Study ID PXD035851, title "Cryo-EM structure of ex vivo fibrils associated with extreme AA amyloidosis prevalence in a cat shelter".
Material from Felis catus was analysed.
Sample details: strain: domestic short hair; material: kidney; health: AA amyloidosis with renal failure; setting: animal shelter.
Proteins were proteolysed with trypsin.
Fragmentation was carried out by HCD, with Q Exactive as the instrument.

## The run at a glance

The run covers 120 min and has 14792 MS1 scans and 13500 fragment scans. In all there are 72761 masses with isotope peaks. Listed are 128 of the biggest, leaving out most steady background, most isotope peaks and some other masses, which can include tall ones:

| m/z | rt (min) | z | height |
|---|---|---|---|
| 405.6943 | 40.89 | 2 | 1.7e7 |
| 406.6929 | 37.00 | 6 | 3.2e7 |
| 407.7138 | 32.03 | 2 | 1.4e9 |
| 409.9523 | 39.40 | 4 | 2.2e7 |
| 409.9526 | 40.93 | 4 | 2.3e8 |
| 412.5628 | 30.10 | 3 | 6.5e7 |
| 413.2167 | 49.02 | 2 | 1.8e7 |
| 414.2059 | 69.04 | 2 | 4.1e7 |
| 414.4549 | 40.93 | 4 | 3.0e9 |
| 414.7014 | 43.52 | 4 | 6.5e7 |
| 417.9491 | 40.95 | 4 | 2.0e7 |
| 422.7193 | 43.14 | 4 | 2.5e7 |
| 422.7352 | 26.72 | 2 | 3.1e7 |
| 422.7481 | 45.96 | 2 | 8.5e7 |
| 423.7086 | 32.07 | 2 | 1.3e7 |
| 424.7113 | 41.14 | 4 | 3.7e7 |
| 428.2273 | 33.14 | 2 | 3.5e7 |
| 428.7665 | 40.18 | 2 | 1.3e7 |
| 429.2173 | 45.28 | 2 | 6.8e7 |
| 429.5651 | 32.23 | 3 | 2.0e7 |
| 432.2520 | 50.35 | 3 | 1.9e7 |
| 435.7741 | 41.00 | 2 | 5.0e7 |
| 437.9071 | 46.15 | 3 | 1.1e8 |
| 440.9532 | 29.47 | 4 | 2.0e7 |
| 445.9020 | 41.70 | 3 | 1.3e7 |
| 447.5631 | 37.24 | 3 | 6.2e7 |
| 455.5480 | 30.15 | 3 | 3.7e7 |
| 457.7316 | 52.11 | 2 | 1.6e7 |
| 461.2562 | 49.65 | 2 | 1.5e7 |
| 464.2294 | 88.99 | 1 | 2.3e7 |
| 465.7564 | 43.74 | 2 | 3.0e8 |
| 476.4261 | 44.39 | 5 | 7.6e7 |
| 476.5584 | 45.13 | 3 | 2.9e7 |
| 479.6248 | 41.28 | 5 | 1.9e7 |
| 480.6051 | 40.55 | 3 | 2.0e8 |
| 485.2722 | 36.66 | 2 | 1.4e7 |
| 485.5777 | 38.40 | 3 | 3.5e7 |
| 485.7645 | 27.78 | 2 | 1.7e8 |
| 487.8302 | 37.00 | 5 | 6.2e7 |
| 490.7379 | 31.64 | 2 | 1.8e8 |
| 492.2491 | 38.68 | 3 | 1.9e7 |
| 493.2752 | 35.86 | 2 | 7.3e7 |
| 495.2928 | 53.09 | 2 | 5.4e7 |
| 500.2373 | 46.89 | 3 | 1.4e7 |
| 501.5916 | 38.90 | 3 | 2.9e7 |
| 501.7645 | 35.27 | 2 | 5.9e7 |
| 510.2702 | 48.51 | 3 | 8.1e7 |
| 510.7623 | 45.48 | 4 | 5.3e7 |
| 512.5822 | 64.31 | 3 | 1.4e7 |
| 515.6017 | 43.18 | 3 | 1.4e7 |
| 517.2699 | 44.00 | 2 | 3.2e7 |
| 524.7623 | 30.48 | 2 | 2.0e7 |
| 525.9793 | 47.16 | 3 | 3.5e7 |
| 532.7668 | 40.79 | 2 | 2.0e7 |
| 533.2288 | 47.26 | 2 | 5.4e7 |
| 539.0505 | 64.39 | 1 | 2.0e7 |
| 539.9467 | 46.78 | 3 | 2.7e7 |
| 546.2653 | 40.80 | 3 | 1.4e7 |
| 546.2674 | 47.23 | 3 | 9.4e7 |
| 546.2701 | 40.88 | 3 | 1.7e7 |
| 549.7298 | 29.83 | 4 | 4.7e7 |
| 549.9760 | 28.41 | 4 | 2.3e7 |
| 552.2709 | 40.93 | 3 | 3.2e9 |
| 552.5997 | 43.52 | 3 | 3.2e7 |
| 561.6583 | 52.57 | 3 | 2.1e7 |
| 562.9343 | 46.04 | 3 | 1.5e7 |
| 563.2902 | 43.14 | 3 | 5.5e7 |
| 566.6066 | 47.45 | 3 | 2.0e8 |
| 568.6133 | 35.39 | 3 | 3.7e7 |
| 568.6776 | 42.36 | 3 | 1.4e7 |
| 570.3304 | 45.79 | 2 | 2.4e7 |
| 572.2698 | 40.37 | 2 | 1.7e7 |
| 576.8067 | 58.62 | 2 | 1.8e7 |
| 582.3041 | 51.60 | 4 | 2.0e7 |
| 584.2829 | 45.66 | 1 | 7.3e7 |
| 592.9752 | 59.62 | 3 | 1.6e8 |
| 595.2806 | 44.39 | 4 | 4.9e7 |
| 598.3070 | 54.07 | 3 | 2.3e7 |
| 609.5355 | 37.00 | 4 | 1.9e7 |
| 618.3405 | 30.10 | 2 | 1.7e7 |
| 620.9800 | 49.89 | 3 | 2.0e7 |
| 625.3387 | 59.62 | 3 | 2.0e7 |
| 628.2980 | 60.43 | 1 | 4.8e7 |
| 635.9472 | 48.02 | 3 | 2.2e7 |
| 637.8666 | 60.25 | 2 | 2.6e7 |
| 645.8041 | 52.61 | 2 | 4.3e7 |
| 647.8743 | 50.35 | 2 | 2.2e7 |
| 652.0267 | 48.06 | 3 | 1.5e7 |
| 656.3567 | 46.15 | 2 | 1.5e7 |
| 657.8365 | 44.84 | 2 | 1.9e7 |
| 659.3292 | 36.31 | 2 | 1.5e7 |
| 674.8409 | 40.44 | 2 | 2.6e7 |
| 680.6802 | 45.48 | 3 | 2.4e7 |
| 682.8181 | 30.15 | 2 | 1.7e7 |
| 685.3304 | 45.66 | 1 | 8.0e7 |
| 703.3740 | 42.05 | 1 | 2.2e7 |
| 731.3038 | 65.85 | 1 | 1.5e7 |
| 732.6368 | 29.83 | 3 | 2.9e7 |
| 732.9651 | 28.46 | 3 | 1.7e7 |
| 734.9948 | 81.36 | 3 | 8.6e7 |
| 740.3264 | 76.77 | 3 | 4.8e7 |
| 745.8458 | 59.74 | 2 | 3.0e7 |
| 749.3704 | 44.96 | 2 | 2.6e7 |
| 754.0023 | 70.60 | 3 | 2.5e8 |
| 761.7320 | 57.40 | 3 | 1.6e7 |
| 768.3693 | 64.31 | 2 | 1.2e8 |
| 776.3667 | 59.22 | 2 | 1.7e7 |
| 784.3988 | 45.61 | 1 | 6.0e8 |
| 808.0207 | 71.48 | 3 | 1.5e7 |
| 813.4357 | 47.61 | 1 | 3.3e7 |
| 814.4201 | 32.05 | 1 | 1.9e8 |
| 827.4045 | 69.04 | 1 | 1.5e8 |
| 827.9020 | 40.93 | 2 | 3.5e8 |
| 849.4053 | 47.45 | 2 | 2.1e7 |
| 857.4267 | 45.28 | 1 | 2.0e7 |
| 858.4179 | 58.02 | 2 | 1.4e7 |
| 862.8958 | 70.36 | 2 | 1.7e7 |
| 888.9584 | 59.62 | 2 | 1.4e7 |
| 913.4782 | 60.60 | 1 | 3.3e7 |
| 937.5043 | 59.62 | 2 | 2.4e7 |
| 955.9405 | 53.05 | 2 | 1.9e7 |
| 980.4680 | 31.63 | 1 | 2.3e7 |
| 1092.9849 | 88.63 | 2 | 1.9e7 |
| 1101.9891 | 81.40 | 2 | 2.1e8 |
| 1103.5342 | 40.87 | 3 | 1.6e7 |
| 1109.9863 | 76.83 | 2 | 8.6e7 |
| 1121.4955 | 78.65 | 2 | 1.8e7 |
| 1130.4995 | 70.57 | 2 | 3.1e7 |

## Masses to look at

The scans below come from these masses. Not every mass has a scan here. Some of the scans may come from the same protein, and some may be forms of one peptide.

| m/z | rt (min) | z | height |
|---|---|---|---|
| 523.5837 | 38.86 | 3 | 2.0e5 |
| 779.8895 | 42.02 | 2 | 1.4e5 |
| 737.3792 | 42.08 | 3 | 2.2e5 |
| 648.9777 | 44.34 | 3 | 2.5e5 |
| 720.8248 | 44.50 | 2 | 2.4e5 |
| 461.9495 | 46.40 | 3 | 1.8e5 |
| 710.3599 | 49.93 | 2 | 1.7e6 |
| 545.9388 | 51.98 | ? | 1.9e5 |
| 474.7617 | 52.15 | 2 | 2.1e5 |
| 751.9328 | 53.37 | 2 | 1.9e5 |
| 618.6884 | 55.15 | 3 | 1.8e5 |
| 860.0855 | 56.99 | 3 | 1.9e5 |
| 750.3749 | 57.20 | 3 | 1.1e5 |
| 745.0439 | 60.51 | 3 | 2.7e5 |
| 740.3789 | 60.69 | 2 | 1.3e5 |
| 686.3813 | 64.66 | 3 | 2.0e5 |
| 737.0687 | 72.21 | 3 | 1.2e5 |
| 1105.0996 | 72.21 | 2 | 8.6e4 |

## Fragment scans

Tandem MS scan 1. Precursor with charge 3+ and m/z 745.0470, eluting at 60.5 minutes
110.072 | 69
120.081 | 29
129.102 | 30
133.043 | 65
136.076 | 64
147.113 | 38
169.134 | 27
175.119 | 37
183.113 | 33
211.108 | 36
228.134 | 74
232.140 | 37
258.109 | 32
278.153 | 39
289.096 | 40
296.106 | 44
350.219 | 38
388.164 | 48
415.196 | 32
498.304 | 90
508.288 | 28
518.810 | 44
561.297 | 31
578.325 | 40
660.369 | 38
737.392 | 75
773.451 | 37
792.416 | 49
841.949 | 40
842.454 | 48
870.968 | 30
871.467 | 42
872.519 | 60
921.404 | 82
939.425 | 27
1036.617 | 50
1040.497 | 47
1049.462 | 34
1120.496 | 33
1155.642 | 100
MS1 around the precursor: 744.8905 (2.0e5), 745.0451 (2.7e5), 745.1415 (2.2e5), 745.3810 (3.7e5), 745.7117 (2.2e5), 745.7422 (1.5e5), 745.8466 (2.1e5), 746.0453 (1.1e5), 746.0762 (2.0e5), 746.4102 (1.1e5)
Annotated peaks: y1 (147.11), y2 (278.15), y10 (1155.64), y10²⁺ (578.33), y14²⁺ (792.42), y15²⁺ (841.95), b2 (228.13), b3 (388.16), y1-H2O (129.10), b2-NH3 (211.11), imm. H (110.07), imm. F (120.08), imm. C(cam) (133.04), imm. Y (136.08), y15²⁺ iso1 (842.45)
Candidates: {"LNC[+57.0215]YVSGFHPPQIDITLMK": 0.90}

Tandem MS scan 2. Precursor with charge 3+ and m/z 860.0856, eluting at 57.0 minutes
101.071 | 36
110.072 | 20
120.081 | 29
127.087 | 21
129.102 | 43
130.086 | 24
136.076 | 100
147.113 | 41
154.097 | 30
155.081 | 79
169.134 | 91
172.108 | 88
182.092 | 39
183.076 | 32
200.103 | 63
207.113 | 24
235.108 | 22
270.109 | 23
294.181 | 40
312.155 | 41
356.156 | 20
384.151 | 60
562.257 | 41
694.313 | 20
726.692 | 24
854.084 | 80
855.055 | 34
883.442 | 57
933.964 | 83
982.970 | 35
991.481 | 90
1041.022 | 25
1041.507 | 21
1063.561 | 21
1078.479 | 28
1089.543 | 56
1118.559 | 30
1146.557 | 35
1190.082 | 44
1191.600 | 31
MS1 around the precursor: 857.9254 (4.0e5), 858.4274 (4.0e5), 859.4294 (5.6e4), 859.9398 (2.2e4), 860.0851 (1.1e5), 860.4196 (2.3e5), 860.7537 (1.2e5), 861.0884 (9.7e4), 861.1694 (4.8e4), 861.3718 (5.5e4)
Annotated peaks: y1 (147.11), y2 (294.18), y14²⁺ (883.44), y15²⁺ (933.96), y16²⁺ (991.48), y17²⁺ (1041.02), y18²⁺ (1089.54), y20²⁺ (1146.56), y21²⁺ (1190.08), b2 (200.10), y1-H2O (129.10), y1-NH3 (130.09), y16-NH3²⁺ (982.97), b2-H2O (182.09), b2-NH3 (183.08), b3-NH3 (270.11), b5-NH3 (384.15), b8-H2O (694.31), b12-H2O (1078.48), a1 (101.07), a2 (172.11), prec-H2O³⁺ (854.08), internal GP-CO (127.09), internal GP (155.08), internal PVD (312.16), imm. F (120.08), imm. Y (136.08)
Candidates: {"QASGGPVDTGPEYQQELERELFK": 0.90}

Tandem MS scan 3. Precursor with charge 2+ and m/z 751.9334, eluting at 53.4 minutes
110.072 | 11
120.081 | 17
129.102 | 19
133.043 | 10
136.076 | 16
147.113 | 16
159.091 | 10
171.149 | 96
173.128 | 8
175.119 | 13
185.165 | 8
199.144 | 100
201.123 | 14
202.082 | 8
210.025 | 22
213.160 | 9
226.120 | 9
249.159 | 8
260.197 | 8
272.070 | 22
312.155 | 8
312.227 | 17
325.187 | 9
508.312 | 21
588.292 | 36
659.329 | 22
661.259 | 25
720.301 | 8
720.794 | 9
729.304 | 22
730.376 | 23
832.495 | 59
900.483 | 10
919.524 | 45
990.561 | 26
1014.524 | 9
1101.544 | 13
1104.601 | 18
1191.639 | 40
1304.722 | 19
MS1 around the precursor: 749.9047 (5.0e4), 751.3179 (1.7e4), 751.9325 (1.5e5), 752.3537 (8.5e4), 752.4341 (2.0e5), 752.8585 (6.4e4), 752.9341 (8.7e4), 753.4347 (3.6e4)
Annotated peaks: y1 (147.11), y2 (260.20), y4 (508.31), y7 (832.50), y8 (919.52), y9 (990.56), y10 (1104.60), y11 (1191.64), y12 (1304.72), b2 (199.14), b3 (312.23), y1-H2O (129.10), a2 (171.15), internal LS-CO (173.13), internal VL-CO (185.17), internal LS (201.12), internal SN (202.08), internal VL (213.16), internal PQ (226.12), internal PQV (325.19), imm. F (120.08)
Candidates: {"VVLSNASPQVTFLK": 0.99}

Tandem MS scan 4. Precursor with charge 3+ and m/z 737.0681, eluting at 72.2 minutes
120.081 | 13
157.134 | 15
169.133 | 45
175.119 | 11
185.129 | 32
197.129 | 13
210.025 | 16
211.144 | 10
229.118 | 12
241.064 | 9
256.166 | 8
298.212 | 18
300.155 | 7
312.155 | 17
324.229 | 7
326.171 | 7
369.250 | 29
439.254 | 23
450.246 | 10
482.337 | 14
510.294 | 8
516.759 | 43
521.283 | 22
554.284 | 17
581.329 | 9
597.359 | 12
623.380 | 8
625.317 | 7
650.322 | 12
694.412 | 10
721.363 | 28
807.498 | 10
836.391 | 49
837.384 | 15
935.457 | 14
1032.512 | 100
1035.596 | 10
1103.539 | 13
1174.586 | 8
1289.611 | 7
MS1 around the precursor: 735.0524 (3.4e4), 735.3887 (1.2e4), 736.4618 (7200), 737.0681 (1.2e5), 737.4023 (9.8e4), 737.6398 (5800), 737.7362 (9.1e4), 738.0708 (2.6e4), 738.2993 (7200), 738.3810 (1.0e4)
Annotated peaks: y1 (175.12), y3 (450.25), y4 (521.28), y5 (650.32), y6 (721.36), y7 (836.39), y8 (935.46), y9 (1032.51), y9²⁺ (516.76), y10 (1103.54), y11 (1174.59), y12 (1289.61), b2 (185.13), b3 (298.21), b4 (369.25), b5 (482.34), b6 (597.36), b7 (694.41), b8 (807.50), a2 (157.13), internal PV-CO (169.13), internal PV (197.13), internal PL (211.14), internal ID (229.12), internal ALA (256.17), internal AID (300.16), internal PVD (312.16), internal PLL (324.23), internal IDP (326.17), internal IDPL (439.25), internal PLLDA (510.29), internal PLLDAA (581.33), imm. F (120.08)
Candidates: {"LALAIDPLLDAAPVDAEAFQR": 0.99}

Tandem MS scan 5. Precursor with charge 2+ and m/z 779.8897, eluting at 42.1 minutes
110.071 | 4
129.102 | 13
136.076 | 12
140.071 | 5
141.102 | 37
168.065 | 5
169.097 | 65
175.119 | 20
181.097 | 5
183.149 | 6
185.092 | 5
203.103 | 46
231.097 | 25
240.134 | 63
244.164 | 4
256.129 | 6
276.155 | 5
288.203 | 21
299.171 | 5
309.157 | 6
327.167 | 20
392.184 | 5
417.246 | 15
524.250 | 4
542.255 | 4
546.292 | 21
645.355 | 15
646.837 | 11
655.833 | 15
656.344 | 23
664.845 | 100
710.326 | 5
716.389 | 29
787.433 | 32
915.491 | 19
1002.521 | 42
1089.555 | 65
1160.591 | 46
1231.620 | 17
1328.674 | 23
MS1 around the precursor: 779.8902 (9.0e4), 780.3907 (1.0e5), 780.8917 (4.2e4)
Annotated peaks: y1 (175.12), y2 (288.20), y3 (417.25), y4 (546.29), y5 (645.36), y6 (716.39), y7 (787.43), y8 (915.49), y9 (1002.52), y10 (1089.56), y11 (1160.59), y12 (1231.62), y13 (1328.67), y13²⁺ (664.85), b2 (231.10), y13-H2O²⁺ (655.83), a2 (203.10), internal PA-CO (141.10), internal PA (169.10), internal PAA (240.13), internal PAAS (327.17), internal PAASSQ (542.26)
Candidates: {"TEPAASSQAAVEELR": 0.99}

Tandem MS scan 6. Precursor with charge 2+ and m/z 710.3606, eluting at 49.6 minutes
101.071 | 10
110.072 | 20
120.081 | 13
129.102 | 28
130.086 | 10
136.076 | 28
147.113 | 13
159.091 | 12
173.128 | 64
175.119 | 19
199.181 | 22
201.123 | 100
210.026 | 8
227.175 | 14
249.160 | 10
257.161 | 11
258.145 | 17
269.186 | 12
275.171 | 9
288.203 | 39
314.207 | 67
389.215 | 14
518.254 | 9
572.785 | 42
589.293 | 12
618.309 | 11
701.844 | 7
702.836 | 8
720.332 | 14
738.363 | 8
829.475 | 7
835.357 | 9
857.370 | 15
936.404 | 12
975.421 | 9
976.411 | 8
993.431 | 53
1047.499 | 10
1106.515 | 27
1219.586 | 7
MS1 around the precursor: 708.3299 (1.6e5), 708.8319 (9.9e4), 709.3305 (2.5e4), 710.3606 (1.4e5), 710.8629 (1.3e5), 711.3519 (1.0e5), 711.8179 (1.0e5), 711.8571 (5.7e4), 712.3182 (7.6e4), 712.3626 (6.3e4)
Annotated peaks: y1 (147.11), y2 (275.17), y3 (389.22), y4 (518.25), y5 (589.29), y6 (720.33), y7 (835.36), y8 (936.40), y9 (993.43), y10 (1106.52), y11 (1219.59), b2 (201.12), b3 (314.21), y1-H2O (129.10), y1-NH3 (130.09), y2-H2O (257.16), y2-NH3 (258.15), y9-H2O (975.42), y9-NH3 (976.41), a2 (173.13), prec-NH3²⁺ (701.84), internal LL-CO (199.18), internal LL (227.18), imm. Q (101.07)
Candidates: {"SLLLGTDMAENQK": 0.99}

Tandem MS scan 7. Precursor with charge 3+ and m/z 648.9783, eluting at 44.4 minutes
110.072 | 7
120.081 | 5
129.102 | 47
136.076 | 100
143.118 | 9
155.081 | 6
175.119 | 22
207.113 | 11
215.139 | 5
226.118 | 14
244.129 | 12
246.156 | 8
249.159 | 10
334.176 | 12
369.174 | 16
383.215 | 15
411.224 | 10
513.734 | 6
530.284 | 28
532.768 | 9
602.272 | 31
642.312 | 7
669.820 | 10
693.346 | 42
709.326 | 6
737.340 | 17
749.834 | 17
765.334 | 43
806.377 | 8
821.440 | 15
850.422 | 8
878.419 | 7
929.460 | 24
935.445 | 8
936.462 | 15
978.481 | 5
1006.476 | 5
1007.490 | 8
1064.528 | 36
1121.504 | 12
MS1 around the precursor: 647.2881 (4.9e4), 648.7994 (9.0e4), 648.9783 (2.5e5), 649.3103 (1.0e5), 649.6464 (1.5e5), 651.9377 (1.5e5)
Annotated peaks: y1 (175.12), y11 (929.46), y16²⁺ (669.82), y17²⁺ (749.83), y18²⁺ (806.38), b3 (334.18), y20-H2O²⁺ (935.45), a2 (143.12), imm. H (110.07), imm. Y (136.08)
Candidates: {"GLYLC[+57.0215]GSGAHPGGGVMGAAGR": 0.90}

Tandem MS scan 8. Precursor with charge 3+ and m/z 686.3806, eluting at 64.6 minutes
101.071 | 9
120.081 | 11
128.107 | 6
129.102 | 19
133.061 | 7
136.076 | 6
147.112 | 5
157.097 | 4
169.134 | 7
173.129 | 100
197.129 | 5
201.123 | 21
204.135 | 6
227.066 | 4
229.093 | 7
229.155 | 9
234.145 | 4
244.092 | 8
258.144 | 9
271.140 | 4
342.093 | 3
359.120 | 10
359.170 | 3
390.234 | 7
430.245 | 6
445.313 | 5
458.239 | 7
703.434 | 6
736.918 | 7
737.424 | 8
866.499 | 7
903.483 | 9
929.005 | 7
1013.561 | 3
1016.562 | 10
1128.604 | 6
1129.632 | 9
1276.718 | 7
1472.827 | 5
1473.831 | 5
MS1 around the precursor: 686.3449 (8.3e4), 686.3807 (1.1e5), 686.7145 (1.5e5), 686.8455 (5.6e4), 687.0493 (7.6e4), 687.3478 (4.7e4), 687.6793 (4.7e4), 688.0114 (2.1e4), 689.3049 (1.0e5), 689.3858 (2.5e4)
Annotated peaks: y1 (147.11), y2 (204.14), y4 (445.31), y8 (903.48), y9 (1016.56), y10 (1129.63), y11 (1276.72), y13 (1472.83), y13²⁺ (736.92), y17²⁺ (929.01), b2 (201.12), b3 (258.14), y1-H2O (129.10), a2 (173.13), internal VG (157.10), internal PV-CO (169.13), internal PV (197.13), internal NN (229.09), internal GVN (271.14), internal NPVF (458.24), imm. F (120.08), y13²⁺ iso1 (737.42), y13 iso1 (1473.83)
Candidates: {"TVGVNNPVFLLDEVDKLGK": 0.99}

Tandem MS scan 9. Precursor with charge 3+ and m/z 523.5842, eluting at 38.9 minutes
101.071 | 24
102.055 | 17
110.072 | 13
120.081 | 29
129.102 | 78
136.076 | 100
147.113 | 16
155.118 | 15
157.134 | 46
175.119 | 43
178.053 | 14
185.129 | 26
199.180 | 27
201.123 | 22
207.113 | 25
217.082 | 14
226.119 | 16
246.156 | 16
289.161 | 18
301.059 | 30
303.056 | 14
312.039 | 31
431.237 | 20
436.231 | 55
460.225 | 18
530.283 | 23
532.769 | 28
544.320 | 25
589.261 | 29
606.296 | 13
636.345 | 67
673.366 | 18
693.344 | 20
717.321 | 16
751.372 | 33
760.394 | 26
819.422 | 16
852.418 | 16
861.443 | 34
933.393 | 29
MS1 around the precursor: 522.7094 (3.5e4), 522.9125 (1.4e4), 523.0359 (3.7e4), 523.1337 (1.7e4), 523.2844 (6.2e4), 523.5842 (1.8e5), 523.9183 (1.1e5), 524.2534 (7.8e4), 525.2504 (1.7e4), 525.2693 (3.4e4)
Annotated peaks: y1 (175.12), y2 (289.16), y3 (436.23), y5 (636.35), y6 (751.37), y7 (852.42), b4 (460.23), b5 (589.26), b6 (717.32), b8 (933.39), imm. Q (101.07), imm. E (102.06), imm. F (120.08)
Candidates: {"KMEAEQTDLSFNR": 0.99}

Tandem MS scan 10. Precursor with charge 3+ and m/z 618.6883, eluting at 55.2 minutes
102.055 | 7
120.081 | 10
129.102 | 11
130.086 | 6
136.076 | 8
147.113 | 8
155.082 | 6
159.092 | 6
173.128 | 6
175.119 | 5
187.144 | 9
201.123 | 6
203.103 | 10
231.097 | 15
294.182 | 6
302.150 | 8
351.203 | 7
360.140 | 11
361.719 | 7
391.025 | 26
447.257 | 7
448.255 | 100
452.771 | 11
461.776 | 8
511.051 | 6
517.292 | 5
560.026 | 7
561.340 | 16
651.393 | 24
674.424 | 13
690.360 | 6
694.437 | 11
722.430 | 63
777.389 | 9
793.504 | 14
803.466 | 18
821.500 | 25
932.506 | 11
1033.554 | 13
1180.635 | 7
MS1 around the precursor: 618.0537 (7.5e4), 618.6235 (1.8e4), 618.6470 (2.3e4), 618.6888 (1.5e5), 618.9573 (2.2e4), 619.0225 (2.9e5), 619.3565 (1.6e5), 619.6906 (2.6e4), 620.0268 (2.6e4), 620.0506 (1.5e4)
Annotated peaks: y1 (147.11), y2 (294.18), y3 (351.20), y4 (448.26), y5 (561.34), y6 (674.42), y7 (803.47), y8 (932.51), y9 (1033.55), b7 (651.39), b8 (722.43), b8²⁺ (361.72), b9 (821.50), b10²⁺ (461.78), b12 (1180.64), y1-H2O (129.10), y1-NH3 (130.09), b10-H2O²⁺ (452.77), b11-H2O²⁺ (517.29), a8 (694.44), a9 (793.50), internal PG (155.08), internal VT-CO (173.13), internal VT (201.12), internal TE-CO (203.10), internal TE (231.10), internal PGF (302.15), internal TEE (360.14), imm. E (102.06), imm. F (120.08)
Candidates: {"RPVIGGAAVTEEIIPGFK": 0.99}

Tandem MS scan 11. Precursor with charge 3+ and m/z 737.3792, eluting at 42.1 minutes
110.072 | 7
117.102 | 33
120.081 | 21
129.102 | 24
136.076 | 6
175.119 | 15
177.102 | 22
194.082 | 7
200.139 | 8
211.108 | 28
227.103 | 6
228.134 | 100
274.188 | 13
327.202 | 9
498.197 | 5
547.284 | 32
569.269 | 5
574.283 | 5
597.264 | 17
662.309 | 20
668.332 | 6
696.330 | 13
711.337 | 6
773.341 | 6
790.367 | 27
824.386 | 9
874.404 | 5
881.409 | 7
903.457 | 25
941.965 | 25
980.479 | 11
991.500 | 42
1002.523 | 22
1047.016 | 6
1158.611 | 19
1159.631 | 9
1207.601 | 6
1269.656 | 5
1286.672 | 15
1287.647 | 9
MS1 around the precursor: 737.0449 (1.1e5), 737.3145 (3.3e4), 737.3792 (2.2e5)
Annotated peaks: y1 (175.12), y2 (274.19), y5 (547.28), y6 (662.31), y7 (790.37), y8 (903.46), y9 (1002.52), y11 (1158.61), y12 (1286.67), y18²⁺ (941.97), y19²⁺ (991.50), b2 (228.13), b3 (327.20), b8 (824.39), b12 (1207.60), y7-NH3 (773.34), y20-NH3²⁺ (1047.02), b2-NH3 (211.11), a2 (200.14), imm. H (110.07)
Candidates: {"VQVSSEGHVQGVVLQDGSEVR via the M+1 peak": 0.99}

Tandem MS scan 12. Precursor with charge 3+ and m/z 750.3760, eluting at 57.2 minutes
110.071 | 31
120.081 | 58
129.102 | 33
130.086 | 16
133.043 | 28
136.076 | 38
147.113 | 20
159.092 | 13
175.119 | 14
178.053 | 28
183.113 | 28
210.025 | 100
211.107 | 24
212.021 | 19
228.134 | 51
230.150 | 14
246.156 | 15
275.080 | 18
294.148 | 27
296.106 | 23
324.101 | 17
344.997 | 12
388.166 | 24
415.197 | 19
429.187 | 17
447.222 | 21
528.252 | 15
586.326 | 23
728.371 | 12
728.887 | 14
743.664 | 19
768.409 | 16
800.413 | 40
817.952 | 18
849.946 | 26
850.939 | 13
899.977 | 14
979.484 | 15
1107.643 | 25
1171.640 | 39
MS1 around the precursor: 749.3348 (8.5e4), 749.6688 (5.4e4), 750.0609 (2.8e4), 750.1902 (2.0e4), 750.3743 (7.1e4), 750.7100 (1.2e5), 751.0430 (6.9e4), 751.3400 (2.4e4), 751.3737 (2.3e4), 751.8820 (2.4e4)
Compared with scan 1, this peptide measures about 15.99 Da heavier. Shared peaks include that scan's b2, b3 and y1. Moved by the same mass, divided by the ion's charge: that scan's y2 to 294.15, y10 to 1171.64, y10²⁺ to 586.33, y14²⁺ to 800.41, y15²⁺ to 849.95.
Annotated peaks: y1 (147.11), y2 (294.15), y10 (1171.64), y10²⁺ (586.33), y14²⁺ (800.41), y15²⁺ (849.95), b2 (228.13), b3 (388.17), y1-H2O (129.10), y1-NH3 (130.09), y2-CH4SO (230.15), y10-CH4SO (1107.64), y15-CH4SO²⁺ (817.95), b2-NH3 (211.11), internal NC[+57.0215] (275.08), internal C[+57.0215]Y-CO (296.11), internal C[+57.0215]Y (324.10), internal SGFH (429.19), imm. H (110.07), imm. F (120.08), imm. C(cam) (133.04), imm. Y (136.08)
Candidates: {"LNC[+57.0215]YVSGFHPPQIDITLM[+15.9949]K": 0.85}

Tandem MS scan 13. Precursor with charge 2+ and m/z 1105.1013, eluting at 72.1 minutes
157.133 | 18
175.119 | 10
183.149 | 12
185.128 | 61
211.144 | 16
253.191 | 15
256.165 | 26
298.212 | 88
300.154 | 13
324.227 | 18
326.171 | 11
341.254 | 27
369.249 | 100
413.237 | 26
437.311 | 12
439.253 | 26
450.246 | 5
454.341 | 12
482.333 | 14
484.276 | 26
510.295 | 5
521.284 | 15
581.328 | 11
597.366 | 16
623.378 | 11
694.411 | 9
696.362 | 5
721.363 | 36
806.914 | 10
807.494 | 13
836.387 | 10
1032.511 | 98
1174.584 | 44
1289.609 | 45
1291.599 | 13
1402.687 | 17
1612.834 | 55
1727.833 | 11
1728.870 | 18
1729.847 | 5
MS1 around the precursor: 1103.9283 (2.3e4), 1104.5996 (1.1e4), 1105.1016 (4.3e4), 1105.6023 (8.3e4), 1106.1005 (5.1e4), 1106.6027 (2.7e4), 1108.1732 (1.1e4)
Same neutral mass as scan 4, at another charge and at about the same time. Recurring here: scan 4's y1, y3, y4, y6, y7, y9, y11 and y12.
Annotated peaks: y1 (175.12), y3 (450.25), y4 (521.28), y6 (721.36), y7 (836.39), y9 (1032.51), y11 (1174.58), y12 (1289.61), y13 (1402.69), y15 (1612.83), y15²⁺ (806.91), b2 (185.13), b3 (298.21), b4 (369.25), b5 (482.33), b6 (597.37), b7 (694.41), b8 (807.49), a2 (157.13), a4 (341.25), a5 (454.34), internal PL-CO (183.15), internal PL (211.14), internal ALA (256.17), internal AID (300.15), internal PLL (324.23), internal IDP (326.17), internal LAID (413.24), internal IDPL (439.25), internal PLLDA (510.30), internal PLLDAA (581.33)
Candidates: {"LALAIDPLLDAAPVDAEAFQR": 0.99}

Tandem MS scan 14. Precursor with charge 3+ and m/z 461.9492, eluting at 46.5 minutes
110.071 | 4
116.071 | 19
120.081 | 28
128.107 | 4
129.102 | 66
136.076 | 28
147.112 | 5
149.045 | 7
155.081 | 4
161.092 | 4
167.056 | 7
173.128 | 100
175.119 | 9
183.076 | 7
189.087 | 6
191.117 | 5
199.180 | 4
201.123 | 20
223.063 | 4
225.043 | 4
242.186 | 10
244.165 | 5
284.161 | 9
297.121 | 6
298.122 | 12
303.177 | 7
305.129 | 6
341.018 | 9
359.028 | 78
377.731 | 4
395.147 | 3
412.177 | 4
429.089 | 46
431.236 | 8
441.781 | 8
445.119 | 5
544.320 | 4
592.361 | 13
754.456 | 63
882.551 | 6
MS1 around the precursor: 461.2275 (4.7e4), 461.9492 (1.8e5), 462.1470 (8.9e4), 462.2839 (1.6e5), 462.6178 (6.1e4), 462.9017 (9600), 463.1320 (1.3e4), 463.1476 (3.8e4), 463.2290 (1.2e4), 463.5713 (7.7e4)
Annotated peaks: y1 (175.12), y3 (303.18), y4 (431.24), y5 (544.32), y7 (754.46), y7²⁺ (377.73), y8 (882.55), y8²⁺ (441.78), y11²⁺ (592.36), b2 (201.12), a2 (173.13)
Candidates: {"SLSTLKPLLQAGR": 0.99}

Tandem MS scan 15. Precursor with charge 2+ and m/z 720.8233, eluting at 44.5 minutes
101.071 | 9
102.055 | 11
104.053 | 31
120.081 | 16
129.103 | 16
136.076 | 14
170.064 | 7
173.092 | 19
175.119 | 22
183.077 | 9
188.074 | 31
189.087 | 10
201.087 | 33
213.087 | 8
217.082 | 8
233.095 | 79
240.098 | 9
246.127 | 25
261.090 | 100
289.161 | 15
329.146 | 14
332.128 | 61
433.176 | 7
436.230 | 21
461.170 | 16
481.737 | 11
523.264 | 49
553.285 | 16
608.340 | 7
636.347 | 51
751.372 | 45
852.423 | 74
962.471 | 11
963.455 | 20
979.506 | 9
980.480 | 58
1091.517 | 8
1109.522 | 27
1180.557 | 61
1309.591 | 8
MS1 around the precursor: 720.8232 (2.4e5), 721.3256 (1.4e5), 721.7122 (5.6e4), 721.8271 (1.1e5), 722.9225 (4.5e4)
Compared with scan 9, the neutral mass is about 128.10 Da lighter. Recurring here: that scan's y1, y2, y3, y5, y6 and y7. Shifted by that mass: that scan's b4 to 332.13 (b3 here), b5 to 461.17 (b4 here).
Annotated peaks: y1 (175.12), y2 (289.16), y3 (436.23), y4 (523.26), y5 (636.35), y6 (751.37), y7 (852.42), y8 (980.48), y9 (1109.52), y10 (1180.56), y11 (1309.59), b2 (261.09), b3 (332.13), b4 (461.17), y8-H2O (962.47), y8-NH3 (963.46), y8-H2O²⁺ (481.74), y9-H2O (1091.52), a2 (233.10), a4 (433.18), internal EA-CO (173.09), internal EA-H2O (183.08), internal TD-CO (189.09), internal EA (201.09), internal TD (217.08), internal AEQ (329.15), imm. Q (101.07), imm. E (102.06), imm. M (104.05), imm. F (120.08)
Candidates: {"MEAEQTDLSFNR": 0.99}

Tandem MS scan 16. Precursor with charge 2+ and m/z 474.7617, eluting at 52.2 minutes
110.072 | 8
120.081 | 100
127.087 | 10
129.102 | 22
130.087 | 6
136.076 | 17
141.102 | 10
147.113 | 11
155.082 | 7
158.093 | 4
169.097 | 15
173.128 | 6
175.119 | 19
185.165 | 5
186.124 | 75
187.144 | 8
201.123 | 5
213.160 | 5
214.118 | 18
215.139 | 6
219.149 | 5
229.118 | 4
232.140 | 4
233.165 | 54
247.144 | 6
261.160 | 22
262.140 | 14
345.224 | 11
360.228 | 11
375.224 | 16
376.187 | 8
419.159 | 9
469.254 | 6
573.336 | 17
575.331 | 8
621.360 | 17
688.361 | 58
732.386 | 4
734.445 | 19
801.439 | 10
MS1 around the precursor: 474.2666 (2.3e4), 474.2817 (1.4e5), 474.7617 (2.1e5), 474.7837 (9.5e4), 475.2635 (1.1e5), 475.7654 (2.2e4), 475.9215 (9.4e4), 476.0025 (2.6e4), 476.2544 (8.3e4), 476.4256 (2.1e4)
Annotated peaks: y1 (175.12), y5 (573.34), y6 (688.36), y7 (801.44), b2 (261.16), b3 (376.19), y1-NH3 (158.09), a2 (233.17), internal LS-CO (173.13), internal TL-CO (187.14), internal LS (201.12), internal TL (215.14), internal LD (229.12), imm. F (120.08)
Candidates: {"FLDTLSPR": 0.75, "IFDSTLPR": 0.15}

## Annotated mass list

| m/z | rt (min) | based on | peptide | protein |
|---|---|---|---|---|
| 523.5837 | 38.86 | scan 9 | KMEAEQTDLSFNR | B2M |
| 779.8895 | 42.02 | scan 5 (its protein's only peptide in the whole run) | TEPAASSQAAVEELR | SH3KBP1 (rests on one peptide) |
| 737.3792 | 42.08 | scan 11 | VQVSSEGHVQGVVLQDGSEVR via the M+1 peak | PYROXD2 |
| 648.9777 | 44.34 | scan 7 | GLYLC[+57.0215]GSGAHPGGGVMGAAGR | PYROXD2 |
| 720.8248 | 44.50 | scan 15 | MEAEQTDLSFNR | B2M |
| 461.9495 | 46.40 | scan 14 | SLSTLKPLLQAGR | PYROXD2 |
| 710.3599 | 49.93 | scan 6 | SLLLGTDMAENQK | PYROXD2 |
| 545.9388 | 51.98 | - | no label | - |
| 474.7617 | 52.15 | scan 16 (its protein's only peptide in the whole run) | FLDTLSPR (uncertain) | IGFBP3, if the peptide is right (rests on one peptide) |
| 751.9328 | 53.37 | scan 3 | VVLSNASPQVTFLK | PYROXD2 |
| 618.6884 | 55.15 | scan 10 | RPVIGGAAVTEEIIPGFK | PYROXD2 |
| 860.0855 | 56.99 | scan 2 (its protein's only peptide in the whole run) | QASGGPVDTGPEYQQELERELFK | ATP5PF (rests on one peptide) |
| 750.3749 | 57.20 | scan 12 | LNC[+57.0215]YVSGFHPPQIDITLM[+15.9949]K | B2M |
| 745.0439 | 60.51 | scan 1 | LNC[+57.0215]YVSGFHPPQIDITLMK | B2M |
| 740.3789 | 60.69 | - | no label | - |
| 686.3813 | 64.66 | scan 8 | TVGVNNPVFLLDEVDKLGK | LONP2 |
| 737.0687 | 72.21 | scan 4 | LALAIDPLLDAAPVDAEAFQR | PYROXD2 |
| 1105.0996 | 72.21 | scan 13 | LALAIDPLLDAAPVDAEAFQR | PYROXD2 |

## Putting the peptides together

- Scans 1, 9, 12 and 15: 3 peptides of Beta-2-microglobulin (B2M, Q5MGS7). These scans cover residues 43-61 and 65-77 of its 118 residues.
- Scans 3, 4, 6, 7, 10, 11, 13 and 14: 7 peptides of Pyridine nucleotide-disulfide oxidoreductase domain-containing protein 2 (PYROXD2, A0ABI7YAR8). These scans cover residues 66-83, 134-146, 169-189, 198-210, 314-334, 337-350 and 548-568 of its 581 residues.